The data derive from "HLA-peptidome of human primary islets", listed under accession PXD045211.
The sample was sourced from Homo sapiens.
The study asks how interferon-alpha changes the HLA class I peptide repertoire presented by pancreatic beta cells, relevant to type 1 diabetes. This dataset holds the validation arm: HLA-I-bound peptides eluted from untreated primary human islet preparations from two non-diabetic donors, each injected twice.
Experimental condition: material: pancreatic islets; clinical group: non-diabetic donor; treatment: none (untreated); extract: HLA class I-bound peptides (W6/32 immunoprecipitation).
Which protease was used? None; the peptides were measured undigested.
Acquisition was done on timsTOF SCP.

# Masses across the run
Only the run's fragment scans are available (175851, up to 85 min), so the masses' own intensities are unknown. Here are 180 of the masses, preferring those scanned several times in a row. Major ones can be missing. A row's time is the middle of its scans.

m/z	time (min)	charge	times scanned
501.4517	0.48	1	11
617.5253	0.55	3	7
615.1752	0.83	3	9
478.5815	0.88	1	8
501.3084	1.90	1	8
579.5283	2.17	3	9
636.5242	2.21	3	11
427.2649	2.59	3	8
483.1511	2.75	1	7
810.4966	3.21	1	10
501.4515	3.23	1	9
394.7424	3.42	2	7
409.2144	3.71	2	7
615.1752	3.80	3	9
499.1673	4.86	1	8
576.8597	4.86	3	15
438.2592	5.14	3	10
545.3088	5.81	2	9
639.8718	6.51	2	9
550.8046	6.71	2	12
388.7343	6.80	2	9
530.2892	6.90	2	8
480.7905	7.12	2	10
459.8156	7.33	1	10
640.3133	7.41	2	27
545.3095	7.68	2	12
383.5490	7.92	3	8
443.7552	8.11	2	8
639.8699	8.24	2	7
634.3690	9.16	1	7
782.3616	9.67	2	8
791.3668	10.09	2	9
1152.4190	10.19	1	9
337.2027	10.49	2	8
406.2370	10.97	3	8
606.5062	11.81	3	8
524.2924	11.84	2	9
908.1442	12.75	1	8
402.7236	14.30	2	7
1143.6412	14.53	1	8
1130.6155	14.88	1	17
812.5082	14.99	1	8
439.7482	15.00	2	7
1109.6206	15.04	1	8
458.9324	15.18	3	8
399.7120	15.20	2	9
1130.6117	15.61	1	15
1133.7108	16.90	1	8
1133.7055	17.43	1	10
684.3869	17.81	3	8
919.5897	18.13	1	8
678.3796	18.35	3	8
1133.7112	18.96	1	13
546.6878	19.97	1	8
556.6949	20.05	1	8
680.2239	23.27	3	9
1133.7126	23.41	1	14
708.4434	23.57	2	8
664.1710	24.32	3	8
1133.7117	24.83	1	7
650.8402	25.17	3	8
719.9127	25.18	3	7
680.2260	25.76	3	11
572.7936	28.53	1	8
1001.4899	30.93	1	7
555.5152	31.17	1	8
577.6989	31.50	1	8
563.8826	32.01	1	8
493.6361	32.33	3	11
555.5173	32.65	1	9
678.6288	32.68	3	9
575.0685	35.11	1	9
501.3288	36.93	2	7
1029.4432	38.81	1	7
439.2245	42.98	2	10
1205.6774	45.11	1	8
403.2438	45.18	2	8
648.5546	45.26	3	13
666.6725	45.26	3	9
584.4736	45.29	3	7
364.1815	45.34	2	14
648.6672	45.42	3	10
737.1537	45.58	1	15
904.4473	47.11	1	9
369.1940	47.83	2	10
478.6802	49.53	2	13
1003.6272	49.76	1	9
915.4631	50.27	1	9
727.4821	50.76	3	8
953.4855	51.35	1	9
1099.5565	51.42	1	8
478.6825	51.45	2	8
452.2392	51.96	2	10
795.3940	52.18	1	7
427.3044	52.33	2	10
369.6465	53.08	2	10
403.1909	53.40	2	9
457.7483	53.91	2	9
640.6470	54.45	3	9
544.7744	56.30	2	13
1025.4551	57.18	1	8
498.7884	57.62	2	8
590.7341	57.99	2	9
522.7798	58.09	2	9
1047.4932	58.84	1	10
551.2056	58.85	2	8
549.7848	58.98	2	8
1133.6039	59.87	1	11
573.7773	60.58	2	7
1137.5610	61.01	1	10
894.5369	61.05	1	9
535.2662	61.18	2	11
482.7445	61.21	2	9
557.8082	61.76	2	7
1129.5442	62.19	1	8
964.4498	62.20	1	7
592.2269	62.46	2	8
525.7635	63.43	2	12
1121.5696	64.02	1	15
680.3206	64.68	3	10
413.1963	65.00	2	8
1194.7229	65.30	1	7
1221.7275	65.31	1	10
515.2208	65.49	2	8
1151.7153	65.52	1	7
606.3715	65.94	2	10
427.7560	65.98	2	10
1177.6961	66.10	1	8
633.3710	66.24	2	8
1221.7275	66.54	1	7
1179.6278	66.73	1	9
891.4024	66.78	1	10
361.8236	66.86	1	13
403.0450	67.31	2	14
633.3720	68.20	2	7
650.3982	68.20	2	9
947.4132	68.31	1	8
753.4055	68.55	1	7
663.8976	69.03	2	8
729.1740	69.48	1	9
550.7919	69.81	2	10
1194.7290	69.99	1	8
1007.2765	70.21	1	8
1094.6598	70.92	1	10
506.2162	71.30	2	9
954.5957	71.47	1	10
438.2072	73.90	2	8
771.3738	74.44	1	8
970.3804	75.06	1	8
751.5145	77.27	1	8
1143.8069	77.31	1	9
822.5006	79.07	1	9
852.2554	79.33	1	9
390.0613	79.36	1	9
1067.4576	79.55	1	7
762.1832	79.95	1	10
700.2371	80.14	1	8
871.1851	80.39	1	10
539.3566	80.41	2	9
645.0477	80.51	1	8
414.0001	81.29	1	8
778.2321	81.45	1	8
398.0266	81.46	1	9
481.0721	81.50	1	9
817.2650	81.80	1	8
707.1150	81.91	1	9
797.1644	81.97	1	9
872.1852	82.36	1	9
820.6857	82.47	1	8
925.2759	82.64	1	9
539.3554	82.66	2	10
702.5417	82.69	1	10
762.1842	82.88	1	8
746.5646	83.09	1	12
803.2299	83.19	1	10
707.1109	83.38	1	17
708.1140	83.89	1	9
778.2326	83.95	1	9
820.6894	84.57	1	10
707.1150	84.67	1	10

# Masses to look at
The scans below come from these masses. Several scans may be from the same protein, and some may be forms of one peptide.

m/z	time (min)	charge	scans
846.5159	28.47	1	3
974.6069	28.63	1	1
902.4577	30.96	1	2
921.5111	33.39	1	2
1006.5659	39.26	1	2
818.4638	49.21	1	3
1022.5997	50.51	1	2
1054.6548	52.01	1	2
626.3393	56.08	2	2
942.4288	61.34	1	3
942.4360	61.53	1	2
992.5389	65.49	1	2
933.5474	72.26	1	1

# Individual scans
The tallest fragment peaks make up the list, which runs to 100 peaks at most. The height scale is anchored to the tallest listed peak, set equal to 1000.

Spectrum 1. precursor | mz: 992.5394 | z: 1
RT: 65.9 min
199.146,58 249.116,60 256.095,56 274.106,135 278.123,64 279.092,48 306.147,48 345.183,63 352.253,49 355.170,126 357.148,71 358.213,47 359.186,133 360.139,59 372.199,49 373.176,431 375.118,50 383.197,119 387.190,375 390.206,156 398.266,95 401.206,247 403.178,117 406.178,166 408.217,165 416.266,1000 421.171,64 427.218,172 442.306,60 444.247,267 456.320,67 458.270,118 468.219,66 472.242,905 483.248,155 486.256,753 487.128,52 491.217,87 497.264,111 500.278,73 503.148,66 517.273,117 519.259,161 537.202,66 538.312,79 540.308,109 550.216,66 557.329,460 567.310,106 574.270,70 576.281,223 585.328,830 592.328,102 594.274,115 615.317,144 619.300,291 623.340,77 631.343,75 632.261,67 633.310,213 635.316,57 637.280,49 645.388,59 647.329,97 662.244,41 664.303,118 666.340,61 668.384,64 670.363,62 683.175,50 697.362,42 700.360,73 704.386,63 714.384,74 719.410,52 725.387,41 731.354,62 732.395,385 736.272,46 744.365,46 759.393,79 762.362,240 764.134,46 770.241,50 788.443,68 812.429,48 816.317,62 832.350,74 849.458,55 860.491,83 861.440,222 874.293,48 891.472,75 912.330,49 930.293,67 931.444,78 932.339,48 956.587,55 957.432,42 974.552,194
Putative IDs:
1) VVSDAIFEL [0.99]
Matched peaks:
| m/z | ion |
|---|---|
| 408.217 | y3 |
| 592.328 | y5 |
| 199.146 | b2 |
| 401.206 | b4 |
| 472.242 | b5 |
| 585.328 | b6 |
| 732.395 | b7 |
| 861.440 | b8 |
| 390.206 | y3-18 |
| 383.197 | b4-18 |
| 567.310 | b6-18 |
| 714.384 | b7-18 |
| 444.247 | a5 |
| 557.329 | a6 |
| 256.095 | int SDA-18 |
| 274.106 | int SDA |
| 373.176 | int VSDA |
| 387.190 | int SDAI |

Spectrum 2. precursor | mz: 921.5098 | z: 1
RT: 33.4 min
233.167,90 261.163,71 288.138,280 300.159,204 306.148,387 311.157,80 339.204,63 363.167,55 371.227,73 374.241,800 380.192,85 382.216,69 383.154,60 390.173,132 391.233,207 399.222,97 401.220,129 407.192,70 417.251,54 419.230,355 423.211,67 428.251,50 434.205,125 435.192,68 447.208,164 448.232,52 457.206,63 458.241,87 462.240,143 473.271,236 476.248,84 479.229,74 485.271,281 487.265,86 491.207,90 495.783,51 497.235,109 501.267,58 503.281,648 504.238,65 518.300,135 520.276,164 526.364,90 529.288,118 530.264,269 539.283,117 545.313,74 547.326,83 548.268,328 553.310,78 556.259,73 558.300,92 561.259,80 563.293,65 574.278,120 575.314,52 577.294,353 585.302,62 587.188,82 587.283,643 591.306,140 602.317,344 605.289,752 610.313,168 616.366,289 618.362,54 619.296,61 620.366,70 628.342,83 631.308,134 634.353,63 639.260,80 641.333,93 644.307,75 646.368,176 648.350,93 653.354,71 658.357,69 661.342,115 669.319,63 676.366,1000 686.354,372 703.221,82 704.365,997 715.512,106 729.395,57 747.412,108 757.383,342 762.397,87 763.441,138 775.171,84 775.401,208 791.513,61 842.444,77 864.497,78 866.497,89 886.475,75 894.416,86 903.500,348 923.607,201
Putative IDs:
1) GTFLEGVAK [0.99]
Matched peaks:
| m/z | ion |
|---|---|
| 374.241 | y4 |
| 503.281 | y5 |
| 616.366 | y6 |
| 763.441 | y7 |
| 864.497 | y8 |
| 306.148 | b3 |
| 419.230 | b4 |
| 548.268 | b5 |
| 605.289 | b6 |
| 704.365 | b7 |
| 775.401 | b8 |
| 485.271 | y5-18 |
| 401.220 | b4-18 |
| 530.264 | b5-18 |
| 587.283 | b6-18 |
| 686.354 | b7-18 |
| 757.383 | b8-18 |
| 391.233 | a4 |
| 520.276 | a5 |
| 577.294 | a6 |
| 676.366 | a7 |
| 747.412 | a8 |
| 903.500 | precursor-18 |
| 233.167 | int FL-28 |
| 261.163 | int FL |
| 300.159 | int LEG |
| 399.222 | int LEGV |

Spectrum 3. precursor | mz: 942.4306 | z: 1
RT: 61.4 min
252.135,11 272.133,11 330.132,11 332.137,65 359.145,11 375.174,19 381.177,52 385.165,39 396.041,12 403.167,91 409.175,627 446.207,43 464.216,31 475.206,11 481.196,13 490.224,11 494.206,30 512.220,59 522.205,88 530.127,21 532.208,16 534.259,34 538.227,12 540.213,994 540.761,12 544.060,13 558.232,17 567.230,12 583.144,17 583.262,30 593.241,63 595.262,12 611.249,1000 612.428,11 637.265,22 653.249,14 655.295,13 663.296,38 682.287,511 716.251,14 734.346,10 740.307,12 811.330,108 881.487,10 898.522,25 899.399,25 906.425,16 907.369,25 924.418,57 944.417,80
Putative IDs:
1) [-17.0265]-QPAEMAAEL [0.99]
Matched peaks:
| m/z | ion |
|---|---|
| 534.259 | y5 |
| 663.296 | y6 |
| 734.346 | y7 |
| 409.175 | b4 |
| 540.213 | b5 |
| 611.249 | b6 |
| 682.287 | b7 |
| 811.330 | b8 |
| 522.205 | b5-18 |
| 593.241 | b6-18 |
| 252.135 | a3 |
| 381.177 | a4 |
| 512.220 | a5 |
| 583.262 | a6 |
| 924.418 | precursor-18 |
| 403.167 | int AEMA |

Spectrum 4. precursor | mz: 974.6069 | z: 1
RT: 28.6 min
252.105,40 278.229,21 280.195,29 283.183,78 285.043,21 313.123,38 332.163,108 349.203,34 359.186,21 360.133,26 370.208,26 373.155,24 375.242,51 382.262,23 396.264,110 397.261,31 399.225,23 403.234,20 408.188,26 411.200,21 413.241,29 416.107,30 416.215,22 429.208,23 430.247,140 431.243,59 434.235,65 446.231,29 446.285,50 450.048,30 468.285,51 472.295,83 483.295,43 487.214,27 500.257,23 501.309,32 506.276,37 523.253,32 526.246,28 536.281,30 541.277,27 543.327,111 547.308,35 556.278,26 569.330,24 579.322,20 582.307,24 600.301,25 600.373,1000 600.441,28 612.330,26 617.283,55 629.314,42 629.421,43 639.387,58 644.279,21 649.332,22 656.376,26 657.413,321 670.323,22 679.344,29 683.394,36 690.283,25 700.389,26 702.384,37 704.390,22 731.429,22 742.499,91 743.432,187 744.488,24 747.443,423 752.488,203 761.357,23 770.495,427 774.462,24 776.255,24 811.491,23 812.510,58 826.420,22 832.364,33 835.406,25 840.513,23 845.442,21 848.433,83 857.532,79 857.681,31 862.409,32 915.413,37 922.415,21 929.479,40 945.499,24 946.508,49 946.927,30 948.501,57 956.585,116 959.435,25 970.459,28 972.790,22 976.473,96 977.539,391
Putative IDs:
1) KVFPGKISV [0.99]
Matched peaks:
| m/z | ion |
|---|---|
| 600.373 | y6 |
| 747.443 | y7 |
| 375.242 | b3 |
| 472.295 | b4 |
| 657.413 | b6 |
| 770.495 | b7 |
| 857.532 | b8 |
| 752.488 | b7-18 |
| 840.513 | b8-17 |
| 629.421 | a6 |
| 742.499 | a7 |
| 956.585 | precursor-18 |
| 283.183 | int PGK |
| 396.264 | int PGKI |
| 430.247 | int FPGK |
| 483.295 | int PGKIS |
| 397.261 | int PGKI+i |
| 431.243 | int FPGK+i |

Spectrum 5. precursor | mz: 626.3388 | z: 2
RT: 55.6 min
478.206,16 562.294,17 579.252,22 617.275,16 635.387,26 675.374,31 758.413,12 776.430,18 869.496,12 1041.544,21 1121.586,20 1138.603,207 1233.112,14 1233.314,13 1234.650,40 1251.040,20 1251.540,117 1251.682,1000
Putative IDs:
1) LPGDSFYIRAL [0.90]
Matched peaks:
| m/z | ion |
|---|---|
| 635.387 | y5 |
| 869.496 | y7 |
| 1041.544 | y9 |
| 1138.603 | y10 |
| 1121.586 | y10-17 |
| 1251.682 | precursor |

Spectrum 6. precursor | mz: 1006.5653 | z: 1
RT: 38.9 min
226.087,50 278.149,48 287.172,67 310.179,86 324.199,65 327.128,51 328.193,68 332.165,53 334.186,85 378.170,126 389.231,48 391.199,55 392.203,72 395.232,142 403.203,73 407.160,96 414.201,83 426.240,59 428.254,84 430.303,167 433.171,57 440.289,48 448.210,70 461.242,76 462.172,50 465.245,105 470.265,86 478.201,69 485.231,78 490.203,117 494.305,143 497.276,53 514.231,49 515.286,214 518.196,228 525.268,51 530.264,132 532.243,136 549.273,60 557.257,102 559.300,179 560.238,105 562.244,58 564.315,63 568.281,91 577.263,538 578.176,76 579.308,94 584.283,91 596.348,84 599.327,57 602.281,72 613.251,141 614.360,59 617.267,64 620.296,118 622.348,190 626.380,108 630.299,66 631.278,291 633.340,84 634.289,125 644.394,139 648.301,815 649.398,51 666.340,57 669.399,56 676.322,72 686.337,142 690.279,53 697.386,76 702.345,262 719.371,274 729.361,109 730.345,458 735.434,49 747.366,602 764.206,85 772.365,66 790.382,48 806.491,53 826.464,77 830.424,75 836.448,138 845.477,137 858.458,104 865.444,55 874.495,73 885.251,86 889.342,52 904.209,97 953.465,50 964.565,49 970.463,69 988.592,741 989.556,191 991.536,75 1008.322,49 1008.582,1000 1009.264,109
Putative IDs:
1) GLYNEAVKI [0.95]
Matched peaks:
| m/z | ion |
|---|---|
| 430.303 | y4 |
| 836.448 | y7 |
| 577.263 | b5 |
| 648.301 | b6 |
| 747.366 | b7 |
| 560.238 | b5-17 |
| 630.299 | b6-18 |
| 631.278 | b6-17 |
| 729.361 | b7-18 |
| 730.345 | b7-17 |
| 549.273 | a5 |
| 620.296 | a6 |
| 719.371 | a7 |
| 391.199 | int LYN |
| 407.160 | int YNE |
| 414.201 | int NEAV |
| 428.254 | int EAVK |
| 478.201 | int YNEA |

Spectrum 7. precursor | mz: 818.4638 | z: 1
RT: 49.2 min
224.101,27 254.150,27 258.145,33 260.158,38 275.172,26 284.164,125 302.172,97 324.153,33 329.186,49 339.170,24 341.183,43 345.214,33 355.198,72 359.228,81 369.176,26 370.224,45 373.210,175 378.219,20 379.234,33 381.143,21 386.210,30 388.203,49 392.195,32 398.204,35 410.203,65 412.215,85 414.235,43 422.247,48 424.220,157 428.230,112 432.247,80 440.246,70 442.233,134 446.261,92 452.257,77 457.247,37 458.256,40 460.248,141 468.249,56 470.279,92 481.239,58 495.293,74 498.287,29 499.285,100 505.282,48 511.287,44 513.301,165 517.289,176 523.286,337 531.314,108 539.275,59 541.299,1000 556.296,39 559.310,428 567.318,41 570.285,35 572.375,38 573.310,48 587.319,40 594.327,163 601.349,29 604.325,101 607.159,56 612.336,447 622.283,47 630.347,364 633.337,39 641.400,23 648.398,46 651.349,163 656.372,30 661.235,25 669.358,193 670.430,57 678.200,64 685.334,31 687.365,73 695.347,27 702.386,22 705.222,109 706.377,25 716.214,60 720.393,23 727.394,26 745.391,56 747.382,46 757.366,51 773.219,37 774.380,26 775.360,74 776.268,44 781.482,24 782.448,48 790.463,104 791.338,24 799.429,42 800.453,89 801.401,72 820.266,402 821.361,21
Putative IDs:
1) TSIASVAGL [0.99]
Matched peaks:
| m/z | ion |
|---|---|
| 260.158 | y3 |
| 359.228 | y4 |
| 446.261 | y5 |
| 517.289 | y6 |
| 302.172 | b3 |
| 373.210 | b4 |
| 460.248 | b5 |
| 559.310 | b6 |
| 630.347 | b7 |
| 687.365 | b8 |
| 499.285 | y6-18 |
| 355.198 | b4-18 |
| 442.233 | b5-18 |
| 541.299 | b6-18 |
| 612.336 | b7-18 |
| 669.358 | b8-18 |
| 345.214 | a4 |
| 432.247 | a5 |
| 531.314 | a6 |
| 800.453 | precursor-18 |
| 258.145 | int ASV |
| 329.186 | int ASVA |

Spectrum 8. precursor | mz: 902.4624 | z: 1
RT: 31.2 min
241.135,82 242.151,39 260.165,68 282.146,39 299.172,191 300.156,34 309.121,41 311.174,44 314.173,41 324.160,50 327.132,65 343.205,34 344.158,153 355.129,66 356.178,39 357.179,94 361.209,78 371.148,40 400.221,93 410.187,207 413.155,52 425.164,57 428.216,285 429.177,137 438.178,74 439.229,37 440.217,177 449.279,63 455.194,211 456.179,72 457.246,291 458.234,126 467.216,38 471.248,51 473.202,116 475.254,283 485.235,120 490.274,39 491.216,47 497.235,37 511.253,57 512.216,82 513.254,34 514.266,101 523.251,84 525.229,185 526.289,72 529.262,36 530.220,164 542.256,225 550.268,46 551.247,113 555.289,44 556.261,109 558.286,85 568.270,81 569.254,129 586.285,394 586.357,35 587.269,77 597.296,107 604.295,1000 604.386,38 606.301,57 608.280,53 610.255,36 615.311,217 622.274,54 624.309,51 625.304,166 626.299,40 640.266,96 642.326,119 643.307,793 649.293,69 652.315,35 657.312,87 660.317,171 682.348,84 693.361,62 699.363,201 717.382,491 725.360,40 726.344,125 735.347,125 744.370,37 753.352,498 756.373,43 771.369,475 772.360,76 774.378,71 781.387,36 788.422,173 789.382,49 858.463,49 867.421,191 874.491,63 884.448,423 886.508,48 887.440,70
Putative IDs:
1) NAIEGGTQL [0.99]
Matched peaks:
| m/z | ion |
|---|---|
| 260.165 | y2 |
| 361.209 | y3 |
| 475.254 | y5 |
| 604.295 | y6 |
| 717.382 | y7 |
| 788.422 | y8 |
| 299.172 | b3 |
| 428.216 | b4 |
| 485.235 | b5 |
| 542.256 | b6 |
| 643.307 | b7 |
| 771.369 | b8 |
| 242.151 | y2-18 |
| 343.205 | y3-18 |
| 400.221 | y4-18 |
| 457.246 | y5-18 |
| 586.285 | y6-18 |
| 587.269 | y6-17 |
| 699.363 | y7-18 |
| 525.229 | b6-17 |
| 625.304 | b7-18 |
| 753.352 | b8-18 |
| 514.266 | a6 |
| 615.311 | a7 |
| 884.448 | precursor-18 |
| 282.146 | int IEG-18 |
| 300.156 | int IEG |
| 314.173 | int AIE |
| 344.158 | int GGTQ |
| 357.179 | int IEGG |
| 626.299 | b7-18+i |
| 772.360 | b8+i |

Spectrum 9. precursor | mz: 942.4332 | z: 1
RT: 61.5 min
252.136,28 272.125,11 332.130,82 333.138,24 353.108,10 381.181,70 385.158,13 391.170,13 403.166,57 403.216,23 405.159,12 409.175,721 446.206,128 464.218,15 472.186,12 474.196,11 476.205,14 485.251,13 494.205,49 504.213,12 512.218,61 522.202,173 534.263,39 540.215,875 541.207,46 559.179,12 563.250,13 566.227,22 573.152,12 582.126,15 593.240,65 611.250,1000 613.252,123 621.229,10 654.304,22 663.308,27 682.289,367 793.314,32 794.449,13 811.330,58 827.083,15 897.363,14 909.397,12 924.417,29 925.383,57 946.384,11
Same precursor as scan 3 and at about the same time. The peaks in common include that scan's b4, b5, b6, b7, b8, y5 and y6.
Putative IDs:
1) [-17.0265]-QPAEMAAEL [0.99]
Matched peaks:
| m/z | ion |
|---|---|
| 403.216 | y4 |
| 534.263 | y5 |
| 663.308 | y6 |
| 409.175 | b4 |
| 540.215 | b5 |
| 611.250 | b6 |
| 682.289 | b7 |
| 811.330 | b8 |
| 391.170 | b4-18 |
| 522.202 | b5-18 |
| 593.240 | b6-18 |
| 793.314 | b8-18 |
| 252.136 | a3 |
| 381.181 | a4 |
| 512.218 | a5 |
| 654.304 | a7 |
| 924.417 | precursor-18 |
| 925.383 | precursor-17 |
| 272.125 | int AAE |
| 332.130 | int AEM |
| 403.166 | int AEMA |
| 333.138 | int AEM+i |

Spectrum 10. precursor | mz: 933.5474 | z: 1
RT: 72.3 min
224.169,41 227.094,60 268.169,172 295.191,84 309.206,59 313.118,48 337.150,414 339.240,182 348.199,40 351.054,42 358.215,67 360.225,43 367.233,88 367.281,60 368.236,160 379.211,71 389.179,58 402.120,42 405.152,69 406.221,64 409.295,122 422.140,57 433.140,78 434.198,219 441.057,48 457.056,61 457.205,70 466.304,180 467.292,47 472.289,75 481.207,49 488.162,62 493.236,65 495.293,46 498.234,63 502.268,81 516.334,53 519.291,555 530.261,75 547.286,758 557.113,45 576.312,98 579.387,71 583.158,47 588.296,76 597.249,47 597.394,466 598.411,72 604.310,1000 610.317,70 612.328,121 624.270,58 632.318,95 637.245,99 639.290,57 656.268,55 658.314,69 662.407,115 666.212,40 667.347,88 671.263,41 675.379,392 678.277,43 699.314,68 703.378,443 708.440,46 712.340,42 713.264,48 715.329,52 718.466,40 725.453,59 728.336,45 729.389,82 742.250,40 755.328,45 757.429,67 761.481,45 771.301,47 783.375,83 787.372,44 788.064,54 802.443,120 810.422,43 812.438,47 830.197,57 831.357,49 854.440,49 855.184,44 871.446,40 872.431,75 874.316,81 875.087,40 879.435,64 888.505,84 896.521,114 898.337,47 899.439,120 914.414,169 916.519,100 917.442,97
Putative IDs:
1) [-17.0265]-QPQPLGVVL [0.99]
Matched peaks:
| m/z | ion |
|---|---|
| 597.394 | y6 |
| 725.453 | y7 |
| 337.150 | b3 |
| 434.198 | b4 |
| 547.286 | b5 |
| 604.310 | b6 |
| 703.378 | b7 |
| 802.443 | b8 |
| 530.261 | b5-17 |
| 519.291 | a5 |
| 576.312 | a6 |
| 675.379 | a7 |
| 916.519 | precursor-17 |
| 268.169 | int PLG |
| 367.233 | int PLGV |
| 466.304 | int PLGVV |

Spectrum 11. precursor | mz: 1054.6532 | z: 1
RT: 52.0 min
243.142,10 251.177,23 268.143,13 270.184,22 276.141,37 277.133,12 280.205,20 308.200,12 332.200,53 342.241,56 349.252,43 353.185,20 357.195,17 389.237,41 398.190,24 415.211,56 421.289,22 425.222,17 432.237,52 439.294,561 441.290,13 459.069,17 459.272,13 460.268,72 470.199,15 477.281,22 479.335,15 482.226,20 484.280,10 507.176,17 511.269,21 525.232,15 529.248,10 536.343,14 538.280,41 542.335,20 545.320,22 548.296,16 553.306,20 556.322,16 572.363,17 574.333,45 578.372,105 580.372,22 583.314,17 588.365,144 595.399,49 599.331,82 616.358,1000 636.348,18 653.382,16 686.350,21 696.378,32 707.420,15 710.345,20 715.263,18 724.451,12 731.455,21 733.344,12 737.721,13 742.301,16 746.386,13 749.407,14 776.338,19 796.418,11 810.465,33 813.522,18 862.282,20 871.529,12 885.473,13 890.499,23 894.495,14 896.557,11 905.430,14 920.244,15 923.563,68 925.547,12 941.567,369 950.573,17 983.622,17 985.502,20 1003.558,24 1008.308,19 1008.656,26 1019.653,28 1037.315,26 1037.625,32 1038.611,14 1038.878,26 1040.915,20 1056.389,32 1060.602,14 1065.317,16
Putative IDs:
1) ALFQRPPLI [0.99]
Matched peaks:
| m/z | ion |
|---|---|
| 342.241 | y3 |
| 439.294 | y4 |
| 595.399 | y5 |
| 983.622 | y8 |
| 332.200 | b3 |
| 460.268 | b4 |
| 616.358 | b5 |
| 810.465 | b7 |
| 923.563 | b8 |
| 421.289 | y4-18 |
| 578.372 | y5-17 |
| 599.331 | b5-17 |
| 696.378 | b6-17 |
| 588.365 | a5 |
| 1037.625 | precursor-17 |
| 276.141 | int FQ |
| 308.200 | int PPL |
| 432.237 | int FQR |
| 545.320 | int LFQR |
| 1038.611 | precursor-17+i |

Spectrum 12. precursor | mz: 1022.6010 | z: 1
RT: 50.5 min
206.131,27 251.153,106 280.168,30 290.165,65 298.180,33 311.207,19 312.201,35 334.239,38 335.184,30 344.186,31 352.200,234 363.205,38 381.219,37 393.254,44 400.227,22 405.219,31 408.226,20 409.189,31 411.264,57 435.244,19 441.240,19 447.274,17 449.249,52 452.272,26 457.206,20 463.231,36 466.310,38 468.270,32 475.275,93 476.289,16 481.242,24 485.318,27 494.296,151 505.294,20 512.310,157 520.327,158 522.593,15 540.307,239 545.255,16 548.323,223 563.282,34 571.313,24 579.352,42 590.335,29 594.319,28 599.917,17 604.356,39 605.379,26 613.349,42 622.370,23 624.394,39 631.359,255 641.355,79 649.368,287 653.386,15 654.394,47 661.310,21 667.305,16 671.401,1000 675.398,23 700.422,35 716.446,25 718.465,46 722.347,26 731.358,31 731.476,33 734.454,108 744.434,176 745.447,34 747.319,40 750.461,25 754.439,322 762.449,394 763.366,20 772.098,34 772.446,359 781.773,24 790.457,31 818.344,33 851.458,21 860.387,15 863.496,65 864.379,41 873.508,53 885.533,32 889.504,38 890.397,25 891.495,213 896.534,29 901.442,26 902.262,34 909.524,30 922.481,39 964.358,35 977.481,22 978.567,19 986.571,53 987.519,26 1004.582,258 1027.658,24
Putative IDs:
1) HLTPVTLEL [0.99]
Matched peaks:
| m/z | ion |
|---|---|
| 475.275 | y4 |
| 671.401 | y6 |
| 772.446 | y7 |
| 885.533 | y8 |
| 251.153 | b2 |
| 352.200 | b3 |
| 449.249 | b4 |
| 548.323 | b5 |
| 649.368 | b6 |
| 762.449 | b7 |
| 891.495 | b8 |
| 653.386 | y6-18 |
| 754.439 | y7-18 |
| 631.359 | b6-18 |
| 744.434 | b7-18 |
| 520.327 | a5 |
| 734.454 | a7 |
| 863.496 | a8 |
| 1004.582 | precursor-18 |
| 280.168 | int TPV-18 |
| 298.180 | int TPV |
| 344.186 | int TLE |
| 411.264 | int LTPV |
| 540.307 | int PVTLE |
| 745.447 | b7-18+i |

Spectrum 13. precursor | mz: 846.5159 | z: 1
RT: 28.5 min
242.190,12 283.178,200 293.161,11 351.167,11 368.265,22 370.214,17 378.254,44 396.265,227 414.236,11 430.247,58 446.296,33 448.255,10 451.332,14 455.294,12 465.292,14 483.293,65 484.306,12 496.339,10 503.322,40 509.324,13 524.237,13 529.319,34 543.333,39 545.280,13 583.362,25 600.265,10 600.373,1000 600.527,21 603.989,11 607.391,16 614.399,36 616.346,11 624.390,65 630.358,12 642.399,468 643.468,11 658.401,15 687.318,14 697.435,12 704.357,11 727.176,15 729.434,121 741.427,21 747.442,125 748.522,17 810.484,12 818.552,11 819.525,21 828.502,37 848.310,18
Relative to scan 4, the neutral mass is about 128.09 Da lighter. The peaks in common include that scan's y6 and y7. Shifted by that mass: scan 4's b6 to 529.319 (b5 here), b7 to 642.399 (b6 here), b8 to 729.434 (b7 here).
Putative IDs:
1) VFPGKISV [0.98]
Matched peaks:
| m/z | ion |
|---|---|
| 446.296 | y4 |
| 503.322 | y5 |
| 600.373 | y6 |
| 747.442 | y7 |
| 529.319 | b5 |
| 642.399 | b6 |
| 729.434 | b7 |
| 624.390 | b6-18 |
| 614.399 | a6 |
| 828.502 | precursor-18 |
| 242.190 | int KI |
| 283.178 | int PGK |
| 396.265 | int PGKI |
| 430.247 | int FPGK |
| 483.293 | int PGKIS |

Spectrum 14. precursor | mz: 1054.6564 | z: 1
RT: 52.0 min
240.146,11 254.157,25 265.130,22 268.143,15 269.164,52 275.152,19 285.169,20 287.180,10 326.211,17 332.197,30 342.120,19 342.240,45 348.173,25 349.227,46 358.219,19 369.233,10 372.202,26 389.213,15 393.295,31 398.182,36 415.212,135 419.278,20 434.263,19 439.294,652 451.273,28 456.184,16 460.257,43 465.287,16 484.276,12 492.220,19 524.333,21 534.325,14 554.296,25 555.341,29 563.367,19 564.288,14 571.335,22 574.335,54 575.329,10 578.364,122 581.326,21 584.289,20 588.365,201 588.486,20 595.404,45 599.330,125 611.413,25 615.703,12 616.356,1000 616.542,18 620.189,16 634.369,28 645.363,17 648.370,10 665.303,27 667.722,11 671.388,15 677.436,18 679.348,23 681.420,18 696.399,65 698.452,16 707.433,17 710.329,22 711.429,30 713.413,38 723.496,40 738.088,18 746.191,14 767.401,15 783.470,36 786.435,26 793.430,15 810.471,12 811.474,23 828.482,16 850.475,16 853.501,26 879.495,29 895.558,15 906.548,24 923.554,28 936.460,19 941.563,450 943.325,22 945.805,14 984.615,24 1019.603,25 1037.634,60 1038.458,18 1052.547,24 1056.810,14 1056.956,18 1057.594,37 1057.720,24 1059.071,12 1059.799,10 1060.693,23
The same precursor as scan 11 and at about the same time. Shared peaks include that scan's b3, b4, b5, b7, b8, y3, y4 and y5.
Putative IDs:
1) ALFQRPPLI [0.99]
Matched peaks:
| m/z | ion |
|---|---|
| 342.240 | y3 |
| 439.294 | y4 |
| 595.404 | y5 |
| 332.197 | b3 |
| 460.257 | b4 |
| 616.356 | b5 |
| 713.413 | b6 |
| 810.471 | b7 |
| 923.554 | b8 |
| 578.364 | y5-17 |
| 853.501 | y7-17 |
| 599.330 | b5-17 |
| 696.399 | b6-17 |
| 793.430 | b7-17 |
| 588.365 | a5 |
| 895.558 | a8 |
| 1037.634 | precursor-17 |
| 285.169 | int QR |

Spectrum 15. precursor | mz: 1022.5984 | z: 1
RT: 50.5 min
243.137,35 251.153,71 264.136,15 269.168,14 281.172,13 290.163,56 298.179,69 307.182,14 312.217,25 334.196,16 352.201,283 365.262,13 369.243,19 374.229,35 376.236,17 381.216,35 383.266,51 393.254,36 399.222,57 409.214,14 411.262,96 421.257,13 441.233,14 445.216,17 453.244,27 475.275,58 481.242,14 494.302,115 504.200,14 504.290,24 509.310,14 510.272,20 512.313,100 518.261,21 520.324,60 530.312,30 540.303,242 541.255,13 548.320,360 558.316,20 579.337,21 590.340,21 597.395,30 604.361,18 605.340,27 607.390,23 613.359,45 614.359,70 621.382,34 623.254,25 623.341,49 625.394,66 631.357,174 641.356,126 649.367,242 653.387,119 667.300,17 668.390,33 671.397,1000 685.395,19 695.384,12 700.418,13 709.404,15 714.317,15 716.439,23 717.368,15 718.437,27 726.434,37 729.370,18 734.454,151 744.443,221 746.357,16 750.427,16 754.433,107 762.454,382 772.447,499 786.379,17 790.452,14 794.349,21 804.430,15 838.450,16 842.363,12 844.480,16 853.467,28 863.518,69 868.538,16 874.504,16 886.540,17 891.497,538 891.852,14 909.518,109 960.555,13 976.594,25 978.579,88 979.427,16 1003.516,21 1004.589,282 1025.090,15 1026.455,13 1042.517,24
The same precursor as scan 12 and at about the same time. The peaks in common include that scan's b3, b5, b6, b7, b8, y4, y6 and y7.
Putative IDs:
1) HLTPVTLEL [0.99]
Matched peaks:
| m/z | ion |
|---|---|
| 374.229 | y3 |
| 475.275 | y4 |
| 671.397 | y6 |
| 772.447 | y7 |
| 251.153 | b2 |
| 352.201 | b3 |
| 548.320 | b5 |
| 649.367 | b6 |
| 762.454 | b7 |
| 891.497 | b8 |
| 243.137 | y2-18 |
| 653.387 | y6-18 |
| 754.433 | y7-18 |
| 530.312 | b5-18 |
| 631.357 | b6-18 |
| 744.443 | b7-18 |
| 520.324 | a5 |
| 621.382 | a6 |
| 734.454 | a7 |
| 1004.589 | precursor-18 |
| 298.179 | int TPV |
| 399.222 | int TPVT |
| 411.262 | int LTPV |
| 540.303 | int PVTLE |

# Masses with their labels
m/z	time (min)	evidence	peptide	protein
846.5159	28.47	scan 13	VFPGKISV	MUC13
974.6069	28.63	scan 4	KVFPGKISV	MUC13
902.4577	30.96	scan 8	NAIEGGTQL	DKC1
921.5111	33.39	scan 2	GTFLEGVAK	NDUFA11
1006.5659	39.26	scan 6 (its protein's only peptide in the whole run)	GLYNEAVKI	RPA3 (rests on one peptide)
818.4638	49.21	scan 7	TSIASVAGL	NDUFA11
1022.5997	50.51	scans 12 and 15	HLTPVTLEL	ALDH3A2 (or a close relative)
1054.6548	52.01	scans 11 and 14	ALFQRPPLI	DKC1
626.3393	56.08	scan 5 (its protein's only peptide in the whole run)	LPGDSFYIRAL	DLG5 (rests on one peptide)
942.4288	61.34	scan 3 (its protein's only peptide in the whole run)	[-17.0265]-QPAEMAAEL	PLEKHJ1 (rests on one peptide)
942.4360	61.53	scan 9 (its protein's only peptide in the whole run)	[-17.0265]-QPAEMAAEL	PLEKHJ1 (rests on one peptide)
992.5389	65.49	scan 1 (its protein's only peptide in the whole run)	VVSDAIFEL	THRA (rests on one peptide)
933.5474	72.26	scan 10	[-17.0265]-QPQPLGVVL	ALDH3A2

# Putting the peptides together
- Scans 2 and 7: 2 peptides of NADH dehydrogenase [ubiquinone] 1 alpha subcomplex subunit 11 (NDUFA11, Q86Y39). These scans cover residues 26-34 and 47-55 of its 141 residues.
- Scans 4 and 13: 2 peptides of Mucin-13 (MUC13, Q9H3R2). These scans cover residues 214-222 of its 512 residues.
- Scans 8, 11 and 14: 2 peptides of H/ACA ribonucleoprotein complex subunit DKC1 (DKC1, O60832). These scans cover residues 161-169 and 179-187 of its 514 residues.
- Scans 10, 12 and 15: 2 peptides of Aldehyde dehydrogenase family 3 member A2 (ALDH3A2, P51648). These scans cover residues 98-106 and 200-208 of its 485 residues. 1 of the peptides could also come from a close relative.